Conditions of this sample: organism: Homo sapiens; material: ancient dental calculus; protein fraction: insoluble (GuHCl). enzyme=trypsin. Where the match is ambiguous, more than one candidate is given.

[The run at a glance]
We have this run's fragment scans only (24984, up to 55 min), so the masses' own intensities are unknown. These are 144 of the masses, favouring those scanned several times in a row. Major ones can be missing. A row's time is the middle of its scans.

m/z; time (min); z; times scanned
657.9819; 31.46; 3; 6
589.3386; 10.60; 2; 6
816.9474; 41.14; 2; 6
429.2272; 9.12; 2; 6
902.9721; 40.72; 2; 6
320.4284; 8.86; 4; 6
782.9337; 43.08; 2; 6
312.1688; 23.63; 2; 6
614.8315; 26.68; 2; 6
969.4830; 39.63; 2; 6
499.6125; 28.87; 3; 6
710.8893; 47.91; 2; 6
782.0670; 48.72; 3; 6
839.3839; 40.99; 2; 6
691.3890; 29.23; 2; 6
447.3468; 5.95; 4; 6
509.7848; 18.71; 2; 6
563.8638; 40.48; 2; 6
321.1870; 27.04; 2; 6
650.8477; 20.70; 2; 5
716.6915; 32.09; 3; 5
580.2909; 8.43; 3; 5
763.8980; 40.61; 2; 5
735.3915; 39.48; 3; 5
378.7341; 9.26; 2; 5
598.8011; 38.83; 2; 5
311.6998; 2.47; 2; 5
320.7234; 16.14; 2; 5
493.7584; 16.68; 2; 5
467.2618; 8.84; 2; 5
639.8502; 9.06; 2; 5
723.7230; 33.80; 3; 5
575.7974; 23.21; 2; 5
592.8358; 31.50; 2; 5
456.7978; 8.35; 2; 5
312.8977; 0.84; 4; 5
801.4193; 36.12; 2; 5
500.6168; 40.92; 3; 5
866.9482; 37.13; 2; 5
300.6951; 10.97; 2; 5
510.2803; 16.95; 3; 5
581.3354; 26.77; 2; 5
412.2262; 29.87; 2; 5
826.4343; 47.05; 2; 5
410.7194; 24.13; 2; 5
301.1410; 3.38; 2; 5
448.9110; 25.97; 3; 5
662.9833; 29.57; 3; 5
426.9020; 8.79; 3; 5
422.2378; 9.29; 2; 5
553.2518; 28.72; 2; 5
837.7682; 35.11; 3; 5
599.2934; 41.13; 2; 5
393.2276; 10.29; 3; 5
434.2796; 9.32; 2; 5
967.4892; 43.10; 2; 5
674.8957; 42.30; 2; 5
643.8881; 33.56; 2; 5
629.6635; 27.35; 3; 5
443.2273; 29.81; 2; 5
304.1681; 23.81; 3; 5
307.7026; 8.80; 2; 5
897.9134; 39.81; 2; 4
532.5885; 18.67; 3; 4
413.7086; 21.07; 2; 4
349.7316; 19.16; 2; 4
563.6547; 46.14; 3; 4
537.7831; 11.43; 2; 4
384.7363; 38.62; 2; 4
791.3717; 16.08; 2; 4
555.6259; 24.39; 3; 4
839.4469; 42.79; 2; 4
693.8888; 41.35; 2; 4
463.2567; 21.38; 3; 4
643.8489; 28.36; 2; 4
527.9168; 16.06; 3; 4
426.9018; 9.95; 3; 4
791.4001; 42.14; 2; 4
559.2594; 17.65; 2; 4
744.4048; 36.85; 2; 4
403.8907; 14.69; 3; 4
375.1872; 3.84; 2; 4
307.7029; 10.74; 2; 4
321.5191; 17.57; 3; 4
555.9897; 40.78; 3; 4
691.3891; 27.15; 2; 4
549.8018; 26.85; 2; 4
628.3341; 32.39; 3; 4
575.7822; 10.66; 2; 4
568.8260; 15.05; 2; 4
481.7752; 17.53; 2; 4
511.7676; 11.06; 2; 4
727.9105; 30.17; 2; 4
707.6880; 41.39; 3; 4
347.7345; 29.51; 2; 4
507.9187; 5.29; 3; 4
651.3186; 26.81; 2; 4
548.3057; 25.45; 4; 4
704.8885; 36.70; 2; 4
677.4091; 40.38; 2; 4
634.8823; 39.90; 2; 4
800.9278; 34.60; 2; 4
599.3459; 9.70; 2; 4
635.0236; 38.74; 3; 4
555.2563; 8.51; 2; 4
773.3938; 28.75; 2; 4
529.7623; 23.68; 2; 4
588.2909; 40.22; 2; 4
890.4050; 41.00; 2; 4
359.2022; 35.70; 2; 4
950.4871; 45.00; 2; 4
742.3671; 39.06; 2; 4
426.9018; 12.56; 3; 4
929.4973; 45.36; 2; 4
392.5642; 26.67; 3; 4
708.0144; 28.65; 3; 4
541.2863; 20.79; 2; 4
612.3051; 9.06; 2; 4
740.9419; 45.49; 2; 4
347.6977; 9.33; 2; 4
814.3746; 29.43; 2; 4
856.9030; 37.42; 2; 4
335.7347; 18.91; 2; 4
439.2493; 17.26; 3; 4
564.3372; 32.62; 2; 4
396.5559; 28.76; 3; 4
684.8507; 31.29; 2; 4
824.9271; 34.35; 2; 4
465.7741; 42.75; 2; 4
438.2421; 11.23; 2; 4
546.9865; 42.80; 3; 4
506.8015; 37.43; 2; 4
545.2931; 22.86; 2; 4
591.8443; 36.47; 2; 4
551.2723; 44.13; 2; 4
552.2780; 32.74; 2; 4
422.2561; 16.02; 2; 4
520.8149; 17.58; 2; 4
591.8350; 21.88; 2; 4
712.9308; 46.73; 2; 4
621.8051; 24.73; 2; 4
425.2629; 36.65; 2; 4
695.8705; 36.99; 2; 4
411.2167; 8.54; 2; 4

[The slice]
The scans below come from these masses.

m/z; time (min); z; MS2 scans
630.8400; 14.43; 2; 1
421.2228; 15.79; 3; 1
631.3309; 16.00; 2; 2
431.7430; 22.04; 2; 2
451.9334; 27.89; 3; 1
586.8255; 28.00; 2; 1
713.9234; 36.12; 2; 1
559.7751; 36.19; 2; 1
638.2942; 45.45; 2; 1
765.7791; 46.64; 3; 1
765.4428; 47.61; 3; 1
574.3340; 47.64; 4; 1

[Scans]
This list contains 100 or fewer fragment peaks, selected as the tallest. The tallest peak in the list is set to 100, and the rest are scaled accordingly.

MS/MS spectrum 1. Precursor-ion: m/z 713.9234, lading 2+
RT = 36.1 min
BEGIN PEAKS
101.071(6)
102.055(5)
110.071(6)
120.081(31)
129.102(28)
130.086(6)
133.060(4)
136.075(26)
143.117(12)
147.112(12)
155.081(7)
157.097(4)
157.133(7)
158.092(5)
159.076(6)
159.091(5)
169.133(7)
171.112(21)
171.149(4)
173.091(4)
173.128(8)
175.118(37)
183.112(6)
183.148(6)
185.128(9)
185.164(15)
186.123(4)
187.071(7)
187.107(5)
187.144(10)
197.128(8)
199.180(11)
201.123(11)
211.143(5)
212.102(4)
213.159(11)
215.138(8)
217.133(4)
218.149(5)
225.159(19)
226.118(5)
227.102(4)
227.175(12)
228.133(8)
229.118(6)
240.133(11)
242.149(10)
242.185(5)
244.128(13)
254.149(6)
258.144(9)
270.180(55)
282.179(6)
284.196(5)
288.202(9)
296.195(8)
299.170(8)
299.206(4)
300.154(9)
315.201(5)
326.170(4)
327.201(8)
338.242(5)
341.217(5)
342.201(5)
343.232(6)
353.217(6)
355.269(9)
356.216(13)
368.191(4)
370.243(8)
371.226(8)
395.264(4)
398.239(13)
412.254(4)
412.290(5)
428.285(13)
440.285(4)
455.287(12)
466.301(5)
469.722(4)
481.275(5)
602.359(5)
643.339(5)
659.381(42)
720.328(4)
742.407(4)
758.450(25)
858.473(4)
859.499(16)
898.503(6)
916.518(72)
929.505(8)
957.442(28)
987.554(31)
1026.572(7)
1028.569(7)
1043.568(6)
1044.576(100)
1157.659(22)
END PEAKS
Peak assignments:
mz,ion
175.118,y1
288.202,y2
602.359,y5
659.381,y6
758.450,y7
859.499,y8
916.518,y9
987.554,y10
1044.576,y11
1157.659,y12
171.112,b2
270.180,b3
440.285,b5
158.092,y1-NH3
370.243,y3-NH3
898.503,y9-H2O
1026.572,y11-H2O
143.117,a2
242.185,a3
412.290,a5
129.102,internal GV-CO
157.097,internal GV
159.076,internal GT
173.128,internal TV-CO
183.112,internal TV-H2O
185.164,internal VL-CO
201.123,internal TV
213.159,internal VL
226.118,internal VGS-H2O
228.133,internal QV
240.133,internal GTV-H2O
242.149,internal LGA
244.128,internal VGS
258.144,internal GTV
299.170,internal LGAG
327.201,internal GVLG
341.217,internal QVI
101.071,Imm-Q
Match: LGVLGAGTVGSQVIR
Confidence: 99%

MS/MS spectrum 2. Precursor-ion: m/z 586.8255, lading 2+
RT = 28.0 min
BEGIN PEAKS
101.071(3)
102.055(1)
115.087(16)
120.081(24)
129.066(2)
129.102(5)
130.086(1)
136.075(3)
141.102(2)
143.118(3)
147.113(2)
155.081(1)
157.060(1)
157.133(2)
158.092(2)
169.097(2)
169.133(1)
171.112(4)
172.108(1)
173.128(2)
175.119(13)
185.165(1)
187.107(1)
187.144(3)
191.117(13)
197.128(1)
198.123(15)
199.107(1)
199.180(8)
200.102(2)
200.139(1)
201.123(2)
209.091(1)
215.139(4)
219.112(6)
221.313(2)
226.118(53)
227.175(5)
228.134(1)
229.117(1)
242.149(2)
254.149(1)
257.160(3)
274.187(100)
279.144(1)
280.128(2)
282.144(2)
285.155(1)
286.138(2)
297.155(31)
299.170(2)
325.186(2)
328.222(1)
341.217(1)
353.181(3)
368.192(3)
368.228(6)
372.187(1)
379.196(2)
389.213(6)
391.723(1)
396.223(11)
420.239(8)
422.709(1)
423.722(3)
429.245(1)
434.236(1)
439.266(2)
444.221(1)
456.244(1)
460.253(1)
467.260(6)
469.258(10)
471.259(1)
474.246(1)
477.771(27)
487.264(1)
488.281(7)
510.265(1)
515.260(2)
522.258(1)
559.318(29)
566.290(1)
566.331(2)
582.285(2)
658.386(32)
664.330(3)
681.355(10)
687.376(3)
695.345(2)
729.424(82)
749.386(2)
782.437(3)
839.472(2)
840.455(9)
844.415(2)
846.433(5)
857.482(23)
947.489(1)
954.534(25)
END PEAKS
Peak assignments:
mz,ion
175.119,y1
274.187,y2
389.213,y3
488.281,y4
559.318,y5
658.386,y6
729.424,y7
857.482,y8
429.245,y8 2+
954.534,y9
477.771,y9 2+
219.112,b2
444.221,b4
515.260,b5
158.092,y1-NH3
257.160,y2-NH3
372.187,y3-NH3
471.259,y4-NH3
839.472,y8-H2O
840.455,y8-NH3
420.239,y8-H2O 2+
469.258,y9-NH3 2+
191.117,a2
487.264,a5
141.102,internal AP-CO
143.118,internal AV-CO
169.097,internal AP
171.112,internal AV
172.108,internal QA-CO
198.123,internal PQ-CO
200.102,internal QA
226.118,internal PQ
242.149,internal AVA
286.138,internal AVD
297.155,internal APQ
299.170,internal QAV
341.217,internal AVAV
368.192,internal APQA
396.223,internal PQAV
467.260,internal PQAVA
566.331,internal PQAVAV
101.071,Imm-Q
120.081,Imm-F
Match: FAPQAVAVDVR
Confidence: 99%

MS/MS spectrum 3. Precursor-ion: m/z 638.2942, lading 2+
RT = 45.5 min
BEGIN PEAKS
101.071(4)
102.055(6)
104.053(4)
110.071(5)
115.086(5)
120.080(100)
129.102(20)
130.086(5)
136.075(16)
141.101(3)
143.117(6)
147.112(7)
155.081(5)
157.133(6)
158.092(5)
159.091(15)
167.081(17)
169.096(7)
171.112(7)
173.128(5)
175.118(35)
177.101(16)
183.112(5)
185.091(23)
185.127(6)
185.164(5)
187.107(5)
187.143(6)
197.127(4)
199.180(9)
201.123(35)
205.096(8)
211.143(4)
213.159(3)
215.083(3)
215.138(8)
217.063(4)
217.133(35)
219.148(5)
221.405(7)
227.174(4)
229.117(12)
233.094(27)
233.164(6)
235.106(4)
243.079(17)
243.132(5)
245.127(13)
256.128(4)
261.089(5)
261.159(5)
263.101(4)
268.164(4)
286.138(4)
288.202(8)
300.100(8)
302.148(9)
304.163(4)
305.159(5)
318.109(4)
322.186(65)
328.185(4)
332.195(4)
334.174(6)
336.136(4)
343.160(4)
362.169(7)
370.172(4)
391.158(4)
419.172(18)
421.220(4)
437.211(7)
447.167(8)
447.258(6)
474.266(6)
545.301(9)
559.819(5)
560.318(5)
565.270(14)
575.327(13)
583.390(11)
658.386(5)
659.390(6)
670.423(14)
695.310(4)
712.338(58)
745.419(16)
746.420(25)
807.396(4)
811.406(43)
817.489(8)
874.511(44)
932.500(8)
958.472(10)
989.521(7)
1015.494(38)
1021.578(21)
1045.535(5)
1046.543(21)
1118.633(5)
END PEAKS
Peak assignments:
mz,ion
175.118,y1
322.186,y2
437.211,y3
565.270,y4
712.338,y5
811.406,y6
958.472,y7
1015.494,y8
261.089,b2
318.109,b3
158.092,y1-NH3
305.159,y2-NH3
695.310,y5-NH3
243.079,b2-H2O
300.100,b3-H2O
447.167,b4-H2O
102.055,a1
233.094,a2
304.163,internal GFV
336.136,internal MGF
391.158,internal FQD
101.071,Imm-Q
104.053,Imm-M
120.080,Imm-F
Match: EMGFVFQDFR
Confidence: 99%

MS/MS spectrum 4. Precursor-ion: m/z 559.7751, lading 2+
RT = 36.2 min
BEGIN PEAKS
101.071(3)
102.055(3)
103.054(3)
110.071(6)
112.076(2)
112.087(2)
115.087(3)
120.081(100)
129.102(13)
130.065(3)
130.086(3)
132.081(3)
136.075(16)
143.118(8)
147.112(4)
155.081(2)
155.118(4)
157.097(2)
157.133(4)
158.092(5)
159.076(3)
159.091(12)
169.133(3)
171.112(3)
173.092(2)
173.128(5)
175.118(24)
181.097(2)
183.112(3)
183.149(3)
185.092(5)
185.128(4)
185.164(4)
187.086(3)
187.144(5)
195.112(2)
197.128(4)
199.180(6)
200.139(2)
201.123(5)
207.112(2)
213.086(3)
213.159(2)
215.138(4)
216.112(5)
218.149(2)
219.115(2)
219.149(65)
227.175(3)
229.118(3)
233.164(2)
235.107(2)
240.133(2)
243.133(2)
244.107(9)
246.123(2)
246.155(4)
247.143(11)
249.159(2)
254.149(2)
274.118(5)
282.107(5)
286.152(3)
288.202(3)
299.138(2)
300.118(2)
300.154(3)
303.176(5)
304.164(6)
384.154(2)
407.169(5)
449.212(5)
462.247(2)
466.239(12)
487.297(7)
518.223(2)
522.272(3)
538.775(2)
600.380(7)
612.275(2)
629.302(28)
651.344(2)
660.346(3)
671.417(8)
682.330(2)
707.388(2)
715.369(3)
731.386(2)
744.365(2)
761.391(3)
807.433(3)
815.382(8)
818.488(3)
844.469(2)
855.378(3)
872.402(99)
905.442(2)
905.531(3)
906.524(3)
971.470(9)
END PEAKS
Peak assignments:
mz,ion
175.118,y1
246.155,y2
303.176,y3
466.239,y4
629.302,y5
815.382,y6
872.402,y7
971.470,y8
247.143,b2
304.164,b3
158.092,y1-NH3
449.212,y4-NH3
612.275,y5-NH3
286.152,b3-H2O
855.378,b7-H2O
219.149,a2
129.102,internal VG-CO
157.097,internal VG
216.112,internal GW-CO
244.107,internal GW
384.154,internal YYG
407.169,internal GWY
112.087,Imm-R-NH3
120.081,Imm-F
136.075,Imm-Y
159.091,Imm-W
Match: FVGWYYGAR
Confidence: 99%

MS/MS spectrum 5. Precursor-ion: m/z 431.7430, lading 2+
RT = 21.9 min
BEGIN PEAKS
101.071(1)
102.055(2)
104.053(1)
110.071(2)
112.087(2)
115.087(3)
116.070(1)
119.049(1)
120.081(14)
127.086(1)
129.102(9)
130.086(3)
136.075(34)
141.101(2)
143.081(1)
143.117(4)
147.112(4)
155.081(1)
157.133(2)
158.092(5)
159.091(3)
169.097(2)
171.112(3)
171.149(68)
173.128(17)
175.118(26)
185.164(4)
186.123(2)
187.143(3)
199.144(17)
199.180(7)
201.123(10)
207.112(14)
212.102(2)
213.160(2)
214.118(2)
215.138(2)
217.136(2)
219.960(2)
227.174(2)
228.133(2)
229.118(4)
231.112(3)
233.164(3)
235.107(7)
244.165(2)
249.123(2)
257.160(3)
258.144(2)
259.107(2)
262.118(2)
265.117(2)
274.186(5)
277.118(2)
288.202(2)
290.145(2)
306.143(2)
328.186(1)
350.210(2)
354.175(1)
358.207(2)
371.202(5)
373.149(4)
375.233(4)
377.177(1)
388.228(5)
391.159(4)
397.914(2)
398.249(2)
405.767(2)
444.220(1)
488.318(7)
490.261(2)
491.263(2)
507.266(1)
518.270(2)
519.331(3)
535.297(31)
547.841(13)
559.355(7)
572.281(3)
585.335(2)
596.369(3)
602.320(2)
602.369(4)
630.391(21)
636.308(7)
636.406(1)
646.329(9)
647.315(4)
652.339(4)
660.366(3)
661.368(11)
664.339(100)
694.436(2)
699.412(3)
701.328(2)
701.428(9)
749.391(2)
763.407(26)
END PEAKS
Peak assignments:
mz,ion
175.118,y1
274.186,y2
388.228,y3
535.297,y4
664.339,y5
763.407,y6
199.144,b2
328.186,b3
158.092,y1-NH3
257.160,y2-NH3
371.202,y3-NH3
518.270,y4-NH3
646.329,y5-H2O
647.315,y5-NH3
171.149,a2
186.123,internal NV-CO
201.123,internal VE-CO
214.118,internal NV
229.118,internal VE
249.123,internal EF-CO
259.107,internal EF-H2O
262.118,internal FN
277.118,internal EF
373.149,internal EFN-H2O
391.159,internal EFN
102.055,Imm-E
112.087,Imm-R-NH3
120.081,Imm-F
Match: VVEFNVR
Confidence: 98%

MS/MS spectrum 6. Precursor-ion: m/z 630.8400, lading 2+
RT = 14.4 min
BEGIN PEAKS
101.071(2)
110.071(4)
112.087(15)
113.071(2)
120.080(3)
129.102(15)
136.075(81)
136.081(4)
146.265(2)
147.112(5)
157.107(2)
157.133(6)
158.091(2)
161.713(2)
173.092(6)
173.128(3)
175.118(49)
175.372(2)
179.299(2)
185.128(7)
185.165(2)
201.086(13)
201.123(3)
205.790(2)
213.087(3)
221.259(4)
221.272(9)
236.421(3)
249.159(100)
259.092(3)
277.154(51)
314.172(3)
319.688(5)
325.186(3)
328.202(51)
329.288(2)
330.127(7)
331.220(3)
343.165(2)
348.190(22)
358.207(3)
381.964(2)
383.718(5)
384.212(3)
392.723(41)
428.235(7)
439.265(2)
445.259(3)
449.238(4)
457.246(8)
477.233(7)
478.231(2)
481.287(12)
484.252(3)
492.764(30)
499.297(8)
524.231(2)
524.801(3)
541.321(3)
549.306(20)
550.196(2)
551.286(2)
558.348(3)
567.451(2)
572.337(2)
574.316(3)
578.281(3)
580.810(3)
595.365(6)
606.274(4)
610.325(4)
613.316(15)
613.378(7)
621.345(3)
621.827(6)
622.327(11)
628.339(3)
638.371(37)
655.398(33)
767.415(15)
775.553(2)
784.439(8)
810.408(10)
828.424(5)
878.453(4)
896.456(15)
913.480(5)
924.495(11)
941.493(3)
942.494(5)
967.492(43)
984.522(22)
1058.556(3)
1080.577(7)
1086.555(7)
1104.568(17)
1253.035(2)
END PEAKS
Peak assignments:
mz,ion
175.118,y1
331.220,y2
445.259,y3
558.348,y4
655.398,y5
328.202,y5 2+
784.439,y6
392.723,y6 2+
913.480,y7
457.246,y7 2+
984.522,y8
492.764,y8 2+
549.306,y9 2+
277.154,b2
348.190,b3
477.233,b4
606.274,b5
1086.555,b9
157.107,y1-H2O
158.091,y1-NH3
428.235,y3-NH3
541.321,y4-NH3
638.371,y5-NH3
319.688,y5-NH3 2+
767.415,y6-NH3
383.718,y6-H2O 2+
384.212,y6-NH3 2+
896.456,y7-NH3
967.492,y8-NH3
484.252,y8-NH3 2+
1080.577,y9-NH3
249.159,a2
449.238,a4
578.281,a5
1058.556,a9
621.827,precursor-H2O 2+
622.327,precursor-NH3 2+
157.133,internal LA-CO
173.092,internal AE-CO
185.128,internal LA
201.086,internal AE
259.092,internal EE
314.172,internal LAE
325.186,internal PIN
330.127,internal AEE
481.287,internal PINR
112.087,Imm-R-NH3
136.075,Imm-Y
Match: YLAEEPINRR
Confidence: 99%

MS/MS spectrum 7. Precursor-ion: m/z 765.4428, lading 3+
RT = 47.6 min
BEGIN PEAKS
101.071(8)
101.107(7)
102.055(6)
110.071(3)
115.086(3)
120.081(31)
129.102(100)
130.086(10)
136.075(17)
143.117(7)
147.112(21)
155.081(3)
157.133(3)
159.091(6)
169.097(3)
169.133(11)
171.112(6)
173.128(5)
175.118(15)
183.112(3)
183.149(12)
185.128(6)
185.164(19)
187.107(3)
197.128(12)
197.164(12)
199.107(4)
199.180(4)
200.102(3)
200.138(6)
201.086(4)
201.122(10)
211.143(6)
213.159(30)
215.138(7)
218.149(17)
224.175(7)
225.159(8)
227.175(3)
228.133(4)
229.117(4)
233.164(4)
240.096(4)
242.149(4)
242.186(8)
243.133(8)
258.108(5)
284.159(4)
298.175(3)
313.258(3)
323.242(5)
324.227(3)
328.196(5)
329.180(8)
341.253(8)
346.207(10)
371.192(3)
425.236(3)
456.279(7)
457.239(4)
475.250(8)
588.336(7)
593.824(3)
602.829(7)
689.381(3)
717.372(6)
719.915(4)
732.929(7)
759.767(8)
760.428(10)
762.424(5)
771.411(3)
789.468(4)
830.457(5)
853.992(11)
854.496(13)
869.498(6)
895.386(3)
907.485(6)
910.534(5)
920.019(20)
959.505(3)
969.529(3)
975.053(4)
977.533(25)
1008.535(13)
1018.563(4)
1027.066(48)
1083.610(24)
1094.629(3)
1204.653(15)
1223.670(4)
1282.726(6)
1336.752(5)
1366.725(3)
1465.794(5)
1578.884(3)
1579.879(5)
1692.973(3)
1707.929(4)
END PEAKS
Peak assignments:
mz,ion
147.112,y1
218.149,y2
346.207,y3
475.250,y4
588.336,y5
717.372,y6
830.457,y7
959.505,y8
1282.726,y11
719.915,y12 2+
869.498,y14 2+
242.186,b2
341.253,b3
456.279,b4
129.102,y1-H2O
130.086,y1-NH3
200.138,y2-H2O
201.122,y2-NH3
328.196,y3-H2O
329.180,y3-NH3
457.239,y4-H2O
224.175,b2-H2O
225.159,b2-NH3
323.242,b3-H2O
324.227,b3-NH3
101.107,a1
313.258,a3
371.192,internal IEQ
101.071,Imm-Q
102.055,Imm-E
159.091,Imm-W
Match: KLVDVWLRPLLEIEIEQAK picked at isotope +2
Confidence: 90%

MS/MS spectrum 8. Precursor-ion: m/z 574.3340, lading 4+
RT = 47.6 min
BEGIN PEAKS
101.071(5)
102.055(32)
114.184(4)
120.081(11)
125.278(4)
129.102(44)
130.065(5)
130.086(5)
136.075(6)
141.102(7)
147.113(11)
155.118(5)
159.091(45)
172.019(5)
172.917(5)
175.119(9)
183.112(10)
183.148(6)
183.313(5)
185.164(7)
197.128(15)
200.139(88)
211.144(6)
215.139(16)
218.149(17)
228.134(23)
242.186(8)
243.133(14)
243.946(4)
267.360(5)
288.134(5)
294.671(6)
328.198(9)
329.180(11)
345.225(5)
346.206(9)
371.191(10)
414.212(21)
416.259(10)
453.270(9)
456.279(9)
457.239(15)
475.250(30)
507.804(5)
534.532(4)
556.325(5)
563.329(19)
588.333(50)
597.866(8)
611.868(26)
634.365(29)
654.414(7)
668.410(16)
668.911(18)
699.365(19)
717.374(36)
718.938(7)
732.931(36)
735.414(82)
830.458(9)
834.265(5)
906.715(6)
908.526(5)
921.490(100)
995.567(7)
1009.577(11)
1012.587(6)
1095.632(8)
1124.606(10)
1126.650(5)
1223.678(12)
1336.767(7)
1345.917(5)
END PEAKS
Peak assignments:
mz,ion
147.113,y1
218.149,y2
346.206,y3
475.250,y4
588.333,y5
294.671,y5 2+
717.374,y6
830.458,y7
242.186,b2
456.279,b4
129.102,y1-H2O
130.086,y1-NH3
200.139,y2-H2O
328.198,y3-H2O
329.180,y3-NH3
457.239,y4-H2O
699.365,y6-H2O
371.191,internal IEQ
453.270,internal PLLE
101.071,Imm-Q
102.055,Imm-E
159.091,Imm-W
Match: KLVDVWLRPLLEIEIEQAK picked at isotope +2
Confidence: 90%

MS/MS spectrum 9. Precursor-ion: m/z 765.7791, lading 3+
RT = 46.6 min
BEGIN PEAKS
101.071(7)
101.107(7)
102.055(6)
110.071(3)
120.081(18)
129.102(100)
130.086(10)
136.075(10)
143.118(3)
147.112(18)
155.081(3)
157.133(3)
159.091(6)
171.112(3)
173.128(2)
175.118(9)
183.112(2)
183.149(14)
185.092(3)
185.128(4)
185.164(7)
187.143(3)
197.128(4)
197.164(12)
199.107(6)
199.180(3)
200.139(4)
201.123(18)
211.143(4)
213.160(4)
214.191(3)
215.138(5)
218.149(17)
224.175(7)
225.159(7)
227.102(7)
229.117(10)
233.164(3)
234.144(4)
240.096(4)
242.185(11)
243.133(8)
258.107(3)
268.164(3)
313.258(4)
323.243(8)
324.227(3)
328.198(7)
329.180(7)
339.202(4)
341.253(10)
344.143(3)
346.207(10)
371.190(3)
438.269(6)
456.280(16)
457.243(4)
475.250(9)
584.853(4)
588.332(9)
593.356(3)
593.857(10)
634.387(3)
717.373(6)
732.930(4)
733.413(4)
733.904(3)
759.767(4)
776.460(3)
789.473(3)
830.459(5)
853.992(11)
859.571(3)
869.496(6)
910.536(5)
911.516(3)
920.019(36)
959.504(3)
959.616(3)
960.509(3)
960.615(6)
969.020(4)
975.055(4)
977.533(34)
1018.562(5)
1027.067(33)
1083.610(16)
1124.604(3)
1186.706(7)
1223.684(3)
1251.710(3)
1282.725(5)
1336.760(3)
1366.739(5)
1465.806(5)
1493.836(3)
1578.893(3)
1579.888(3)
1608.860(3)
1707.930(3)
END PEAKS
Peak assignments:
mz,ion
147.112,y1
218.149,y2
346.207,y3
475.250,y4
588.332,y5
717.373,y6
830.459,y7
959.504,y8
1282.725,y11
776.460,y13 2+
869.496,y14 2+
242.185,b2
341.253,b3
456.280,b4
129.102,y1-H2O
130.086,y1-NH3
200.139,y2-H2O
201.123,y2-NH3
328.198,y3-H2O
329.180,y3-NH3
457.243,y4-H2O
224.175,b2-H2O
225.159,b2-NH3
323.243,b3-H2O
324.227,b3-NH3
438.269,b4-H2O
101.107,a1
214.191,a2
313.258,a3
371.190,internal IEQ
101.071,Imm-Q
102.055,Imm-E
159.091,Imm-W
960.509,y8 13C
Match: KLVDVWLRPLLEIEIEQAK picked at isotope +3
Confidence: 90%

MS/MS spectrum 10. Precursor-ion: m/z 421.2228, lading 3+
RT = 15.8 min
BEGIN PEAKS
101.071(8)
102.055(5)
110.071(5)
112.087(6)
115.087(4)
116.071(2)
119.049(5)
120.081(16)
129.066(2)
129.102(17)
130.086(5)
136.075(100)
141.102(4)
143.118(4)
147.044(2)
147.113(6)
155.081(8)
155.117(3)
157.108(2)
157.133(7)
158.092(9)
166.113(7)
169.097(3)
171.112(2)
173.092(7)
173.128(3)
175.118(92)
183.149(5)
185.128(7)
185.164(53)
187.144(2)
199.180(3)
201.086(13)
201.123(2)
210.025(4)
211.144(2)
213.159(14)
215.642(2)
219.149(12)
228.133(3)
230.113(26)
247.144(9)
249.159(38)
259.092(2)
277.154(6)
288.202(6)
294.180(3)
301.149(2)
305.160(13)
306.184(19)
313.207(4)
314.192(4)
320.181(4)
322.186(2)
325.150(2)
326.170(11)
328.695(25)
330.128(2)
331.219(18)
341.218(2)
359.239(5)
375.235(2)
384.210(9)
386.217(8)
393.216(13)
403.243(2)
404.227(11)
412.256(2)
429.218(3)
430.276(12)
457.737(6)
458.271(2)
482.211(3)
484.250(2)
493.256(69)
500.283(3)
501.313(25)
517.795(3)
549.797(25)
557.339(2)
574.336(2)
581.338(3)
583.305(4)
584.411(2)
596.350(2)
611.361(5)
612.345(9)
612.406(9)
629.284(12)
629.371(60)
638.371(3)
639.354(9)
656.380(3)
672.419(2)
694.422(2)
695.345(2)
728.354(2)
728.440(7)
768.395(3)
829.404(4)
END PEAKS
Relative to scan 6, this peptide measures about 0.98 Da heavier. Shared peaks include scan 6's b2, y1 and y2. Shifted by that mass, divided by the ion's charge: that scan's y5 to 656.380, y5 2+ to 328.695, y6 2+ to 393.216, y7 2+ to 457.737, y8 2+ to 493.256.
Peak assignments:
mz,ion
175.118,y1
331.219,y2
166.113,y2 2+
656.380,y5
328.695,y5 2+
393.216,y6 2+
457.737,y7 2+
493.256,y8 2+
549.797,y9 2+
277.154,b2
157.108,y1-H2O
158.092,y1-NH3
313.207,y2-H2O
314.192,y2-NH3
429.218,y3-NH3
639.354,y5-NH3
320.181,y5-NH3 2+
768.395,y6-NH3
384.210,y6-H2O 2+
484.250,y8-H2O 2+
249.159,a2
157.133,internal LA-CO
173.092,internal AE-CO
183.149,internal PI-CO
185.128,internal LA
201.086,internal AE
211.144,internal PI
259.092,internal EE
326.170,internal PIN[+0.9840]
330.128,internal AEE
102.055,Imm-E
112.087,Imm-R-NH3
136.075,Imm-Y
Match: YLAEEPIN[+0.9840]RR
Confidence: 99%

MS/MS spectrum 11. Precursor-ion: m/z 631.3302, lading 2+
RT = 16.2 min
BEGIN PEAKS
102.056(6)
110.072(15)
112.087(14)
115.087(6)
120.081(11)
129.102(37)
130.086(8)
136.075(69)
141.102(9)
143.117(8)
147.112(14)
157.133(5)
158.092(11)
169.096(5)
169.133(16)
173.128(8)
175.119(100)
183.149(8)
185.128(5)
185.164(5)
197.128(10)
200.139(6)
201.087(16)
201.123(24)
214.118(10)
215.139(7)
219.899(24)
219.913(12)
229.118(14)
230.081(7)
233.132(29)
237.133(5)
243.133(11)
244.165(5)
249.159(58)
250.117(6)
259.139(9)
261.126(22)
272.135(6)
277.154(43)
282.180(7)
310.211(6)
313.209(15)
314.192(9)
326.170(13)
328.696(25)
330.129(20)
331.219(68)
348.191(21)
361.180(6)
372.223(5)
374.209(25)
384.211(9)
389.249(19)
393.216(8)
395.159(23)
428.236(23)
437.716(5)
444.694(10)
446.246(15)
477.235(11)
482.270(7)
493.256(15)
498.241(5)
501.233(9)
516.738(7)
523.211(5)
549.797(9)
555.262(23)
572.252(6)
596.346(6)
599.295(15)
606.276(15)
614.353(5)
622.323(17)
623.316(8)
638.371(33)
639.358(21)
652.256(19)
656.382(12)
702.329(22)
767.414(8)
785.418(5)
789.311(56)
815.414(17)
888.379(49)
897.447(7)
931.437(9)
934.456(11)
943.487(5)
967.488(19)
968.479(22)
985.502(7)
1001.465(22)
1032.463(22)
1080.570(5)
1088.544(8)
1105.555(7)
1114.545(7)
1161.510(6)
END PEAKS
Same neutral mass as scan 10, at another charge and at about the same time. Shared peaks include that scan's b2, y1, y2, y5, y5 2+, y6 2+, y8 2+ and y9 2+.
Peak assignments:
mz,ion
175.119,y1
331.219,y2
446.246,y3
656.382,y5
328.696,y5 2+
785.418,y6
393.216,y6 2+
985.502,y8
493.256,y8 2+
549.797,y9 2+
277.154,b2
348.191,b3
477.235,b4
606.276,b5
931.437,b8
158.092,y1-NH3
313.209,y2-H2O
314.192,y2-NH3
428.236,y3-H2O
639.358,y5-NH3
767.414,y6-H2O
384.211,y6-H2O 2+
897.447,y7-NH3
967.488,y8-H2O
968.479,y8-NH3
1080.570,y9-H2O
249.159,a2
622.323,precursor-H2O 2+
326.170,internal PIN[+0.9840]
330.129,internal AEE
482.270,internal PIN[+0.9840]R
102.056,Imm-E
112.087,Imm-R-NH3
136.075,Imm-Y
Match: YLAEEPIN[+0.9840]RR
Confidence: 99%

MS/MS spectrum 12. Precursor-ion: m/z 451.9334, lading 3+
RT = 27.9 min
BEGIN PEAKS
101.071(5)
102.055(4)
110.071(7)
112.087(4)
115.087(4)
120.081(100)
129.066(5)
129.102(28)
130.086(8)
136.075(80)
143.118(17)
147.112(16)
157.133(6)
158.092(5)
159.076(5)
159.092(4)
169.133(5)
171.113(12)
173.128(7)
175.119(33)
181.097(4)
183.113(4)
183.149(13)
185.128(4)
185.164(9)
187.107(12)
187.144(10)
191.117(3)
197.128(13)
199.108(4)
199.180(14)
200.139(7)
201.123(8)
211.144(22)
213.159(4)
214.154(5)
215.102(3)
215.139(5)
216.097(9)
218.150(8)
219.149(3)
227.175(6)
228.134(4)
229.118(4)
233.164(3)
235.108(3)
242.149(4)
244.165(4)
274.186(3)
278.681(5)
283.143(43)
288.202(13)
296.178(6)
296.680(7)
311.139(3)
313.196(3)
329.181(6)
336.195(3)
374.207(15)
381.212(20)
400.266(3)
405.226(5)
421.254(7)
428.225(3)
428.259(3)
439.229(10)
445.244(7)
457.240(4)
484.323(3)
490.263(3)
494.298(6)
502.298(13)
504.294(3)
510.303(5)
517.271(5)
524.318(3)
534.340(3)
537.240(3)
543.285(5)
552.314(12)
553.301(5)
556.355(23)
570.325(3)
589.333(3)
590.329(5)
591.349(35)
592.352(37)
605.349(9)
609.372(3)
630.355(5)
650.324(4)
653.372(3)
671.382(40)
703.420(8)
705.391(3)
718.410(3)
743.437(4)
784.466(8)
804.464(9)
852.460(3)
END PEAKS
Peak assignments:
mz,ion
147.112,y1
244.165,y2
400.266,y3
556.355,y5
278.681,y5 2+
671.382,y6
336.195,y6 2+
784.466,y7
242.149,b2
457.240,b4
570.325,b5
129.102,y1-H2O
130.086,y1-NH3
653.372,y6-H2O
439.229,b4-H2O
552.314,b5-H2O
553.301,b5-NH3
101.071,a1
214.154,a2
112.087,Imm-R-NH3
Match: QITNIIDGVRPK
Confidence: 90%

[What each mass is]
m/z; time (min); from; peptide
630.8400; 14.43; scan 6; YLAEEPINRR
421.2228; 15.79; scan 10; YLAEEPIN[+0.9840]RR
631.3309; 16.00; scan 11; YLAEEPIN[+0.9840]RR
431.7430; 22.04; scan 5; VVEFNVR
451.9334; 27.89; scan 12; QITNIIDGVRPK
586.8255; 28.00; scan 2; FAPQAVAVDVR
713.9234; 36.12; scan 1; LGVLGAGTVGSQVIR
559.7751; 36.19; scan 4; FVGWYYGAR
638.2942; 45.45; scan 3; EMGFVFQDFR
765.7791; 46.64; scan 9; KLVDVWLRPLLEIEIEQAK picked at isotope +3
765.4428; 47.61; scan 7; KLVDVWLRPLLEIEIEQAK picked at isotope +2
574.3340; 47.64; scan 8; KLVDVWLRPLLEIEIEQAK picked at isotope +2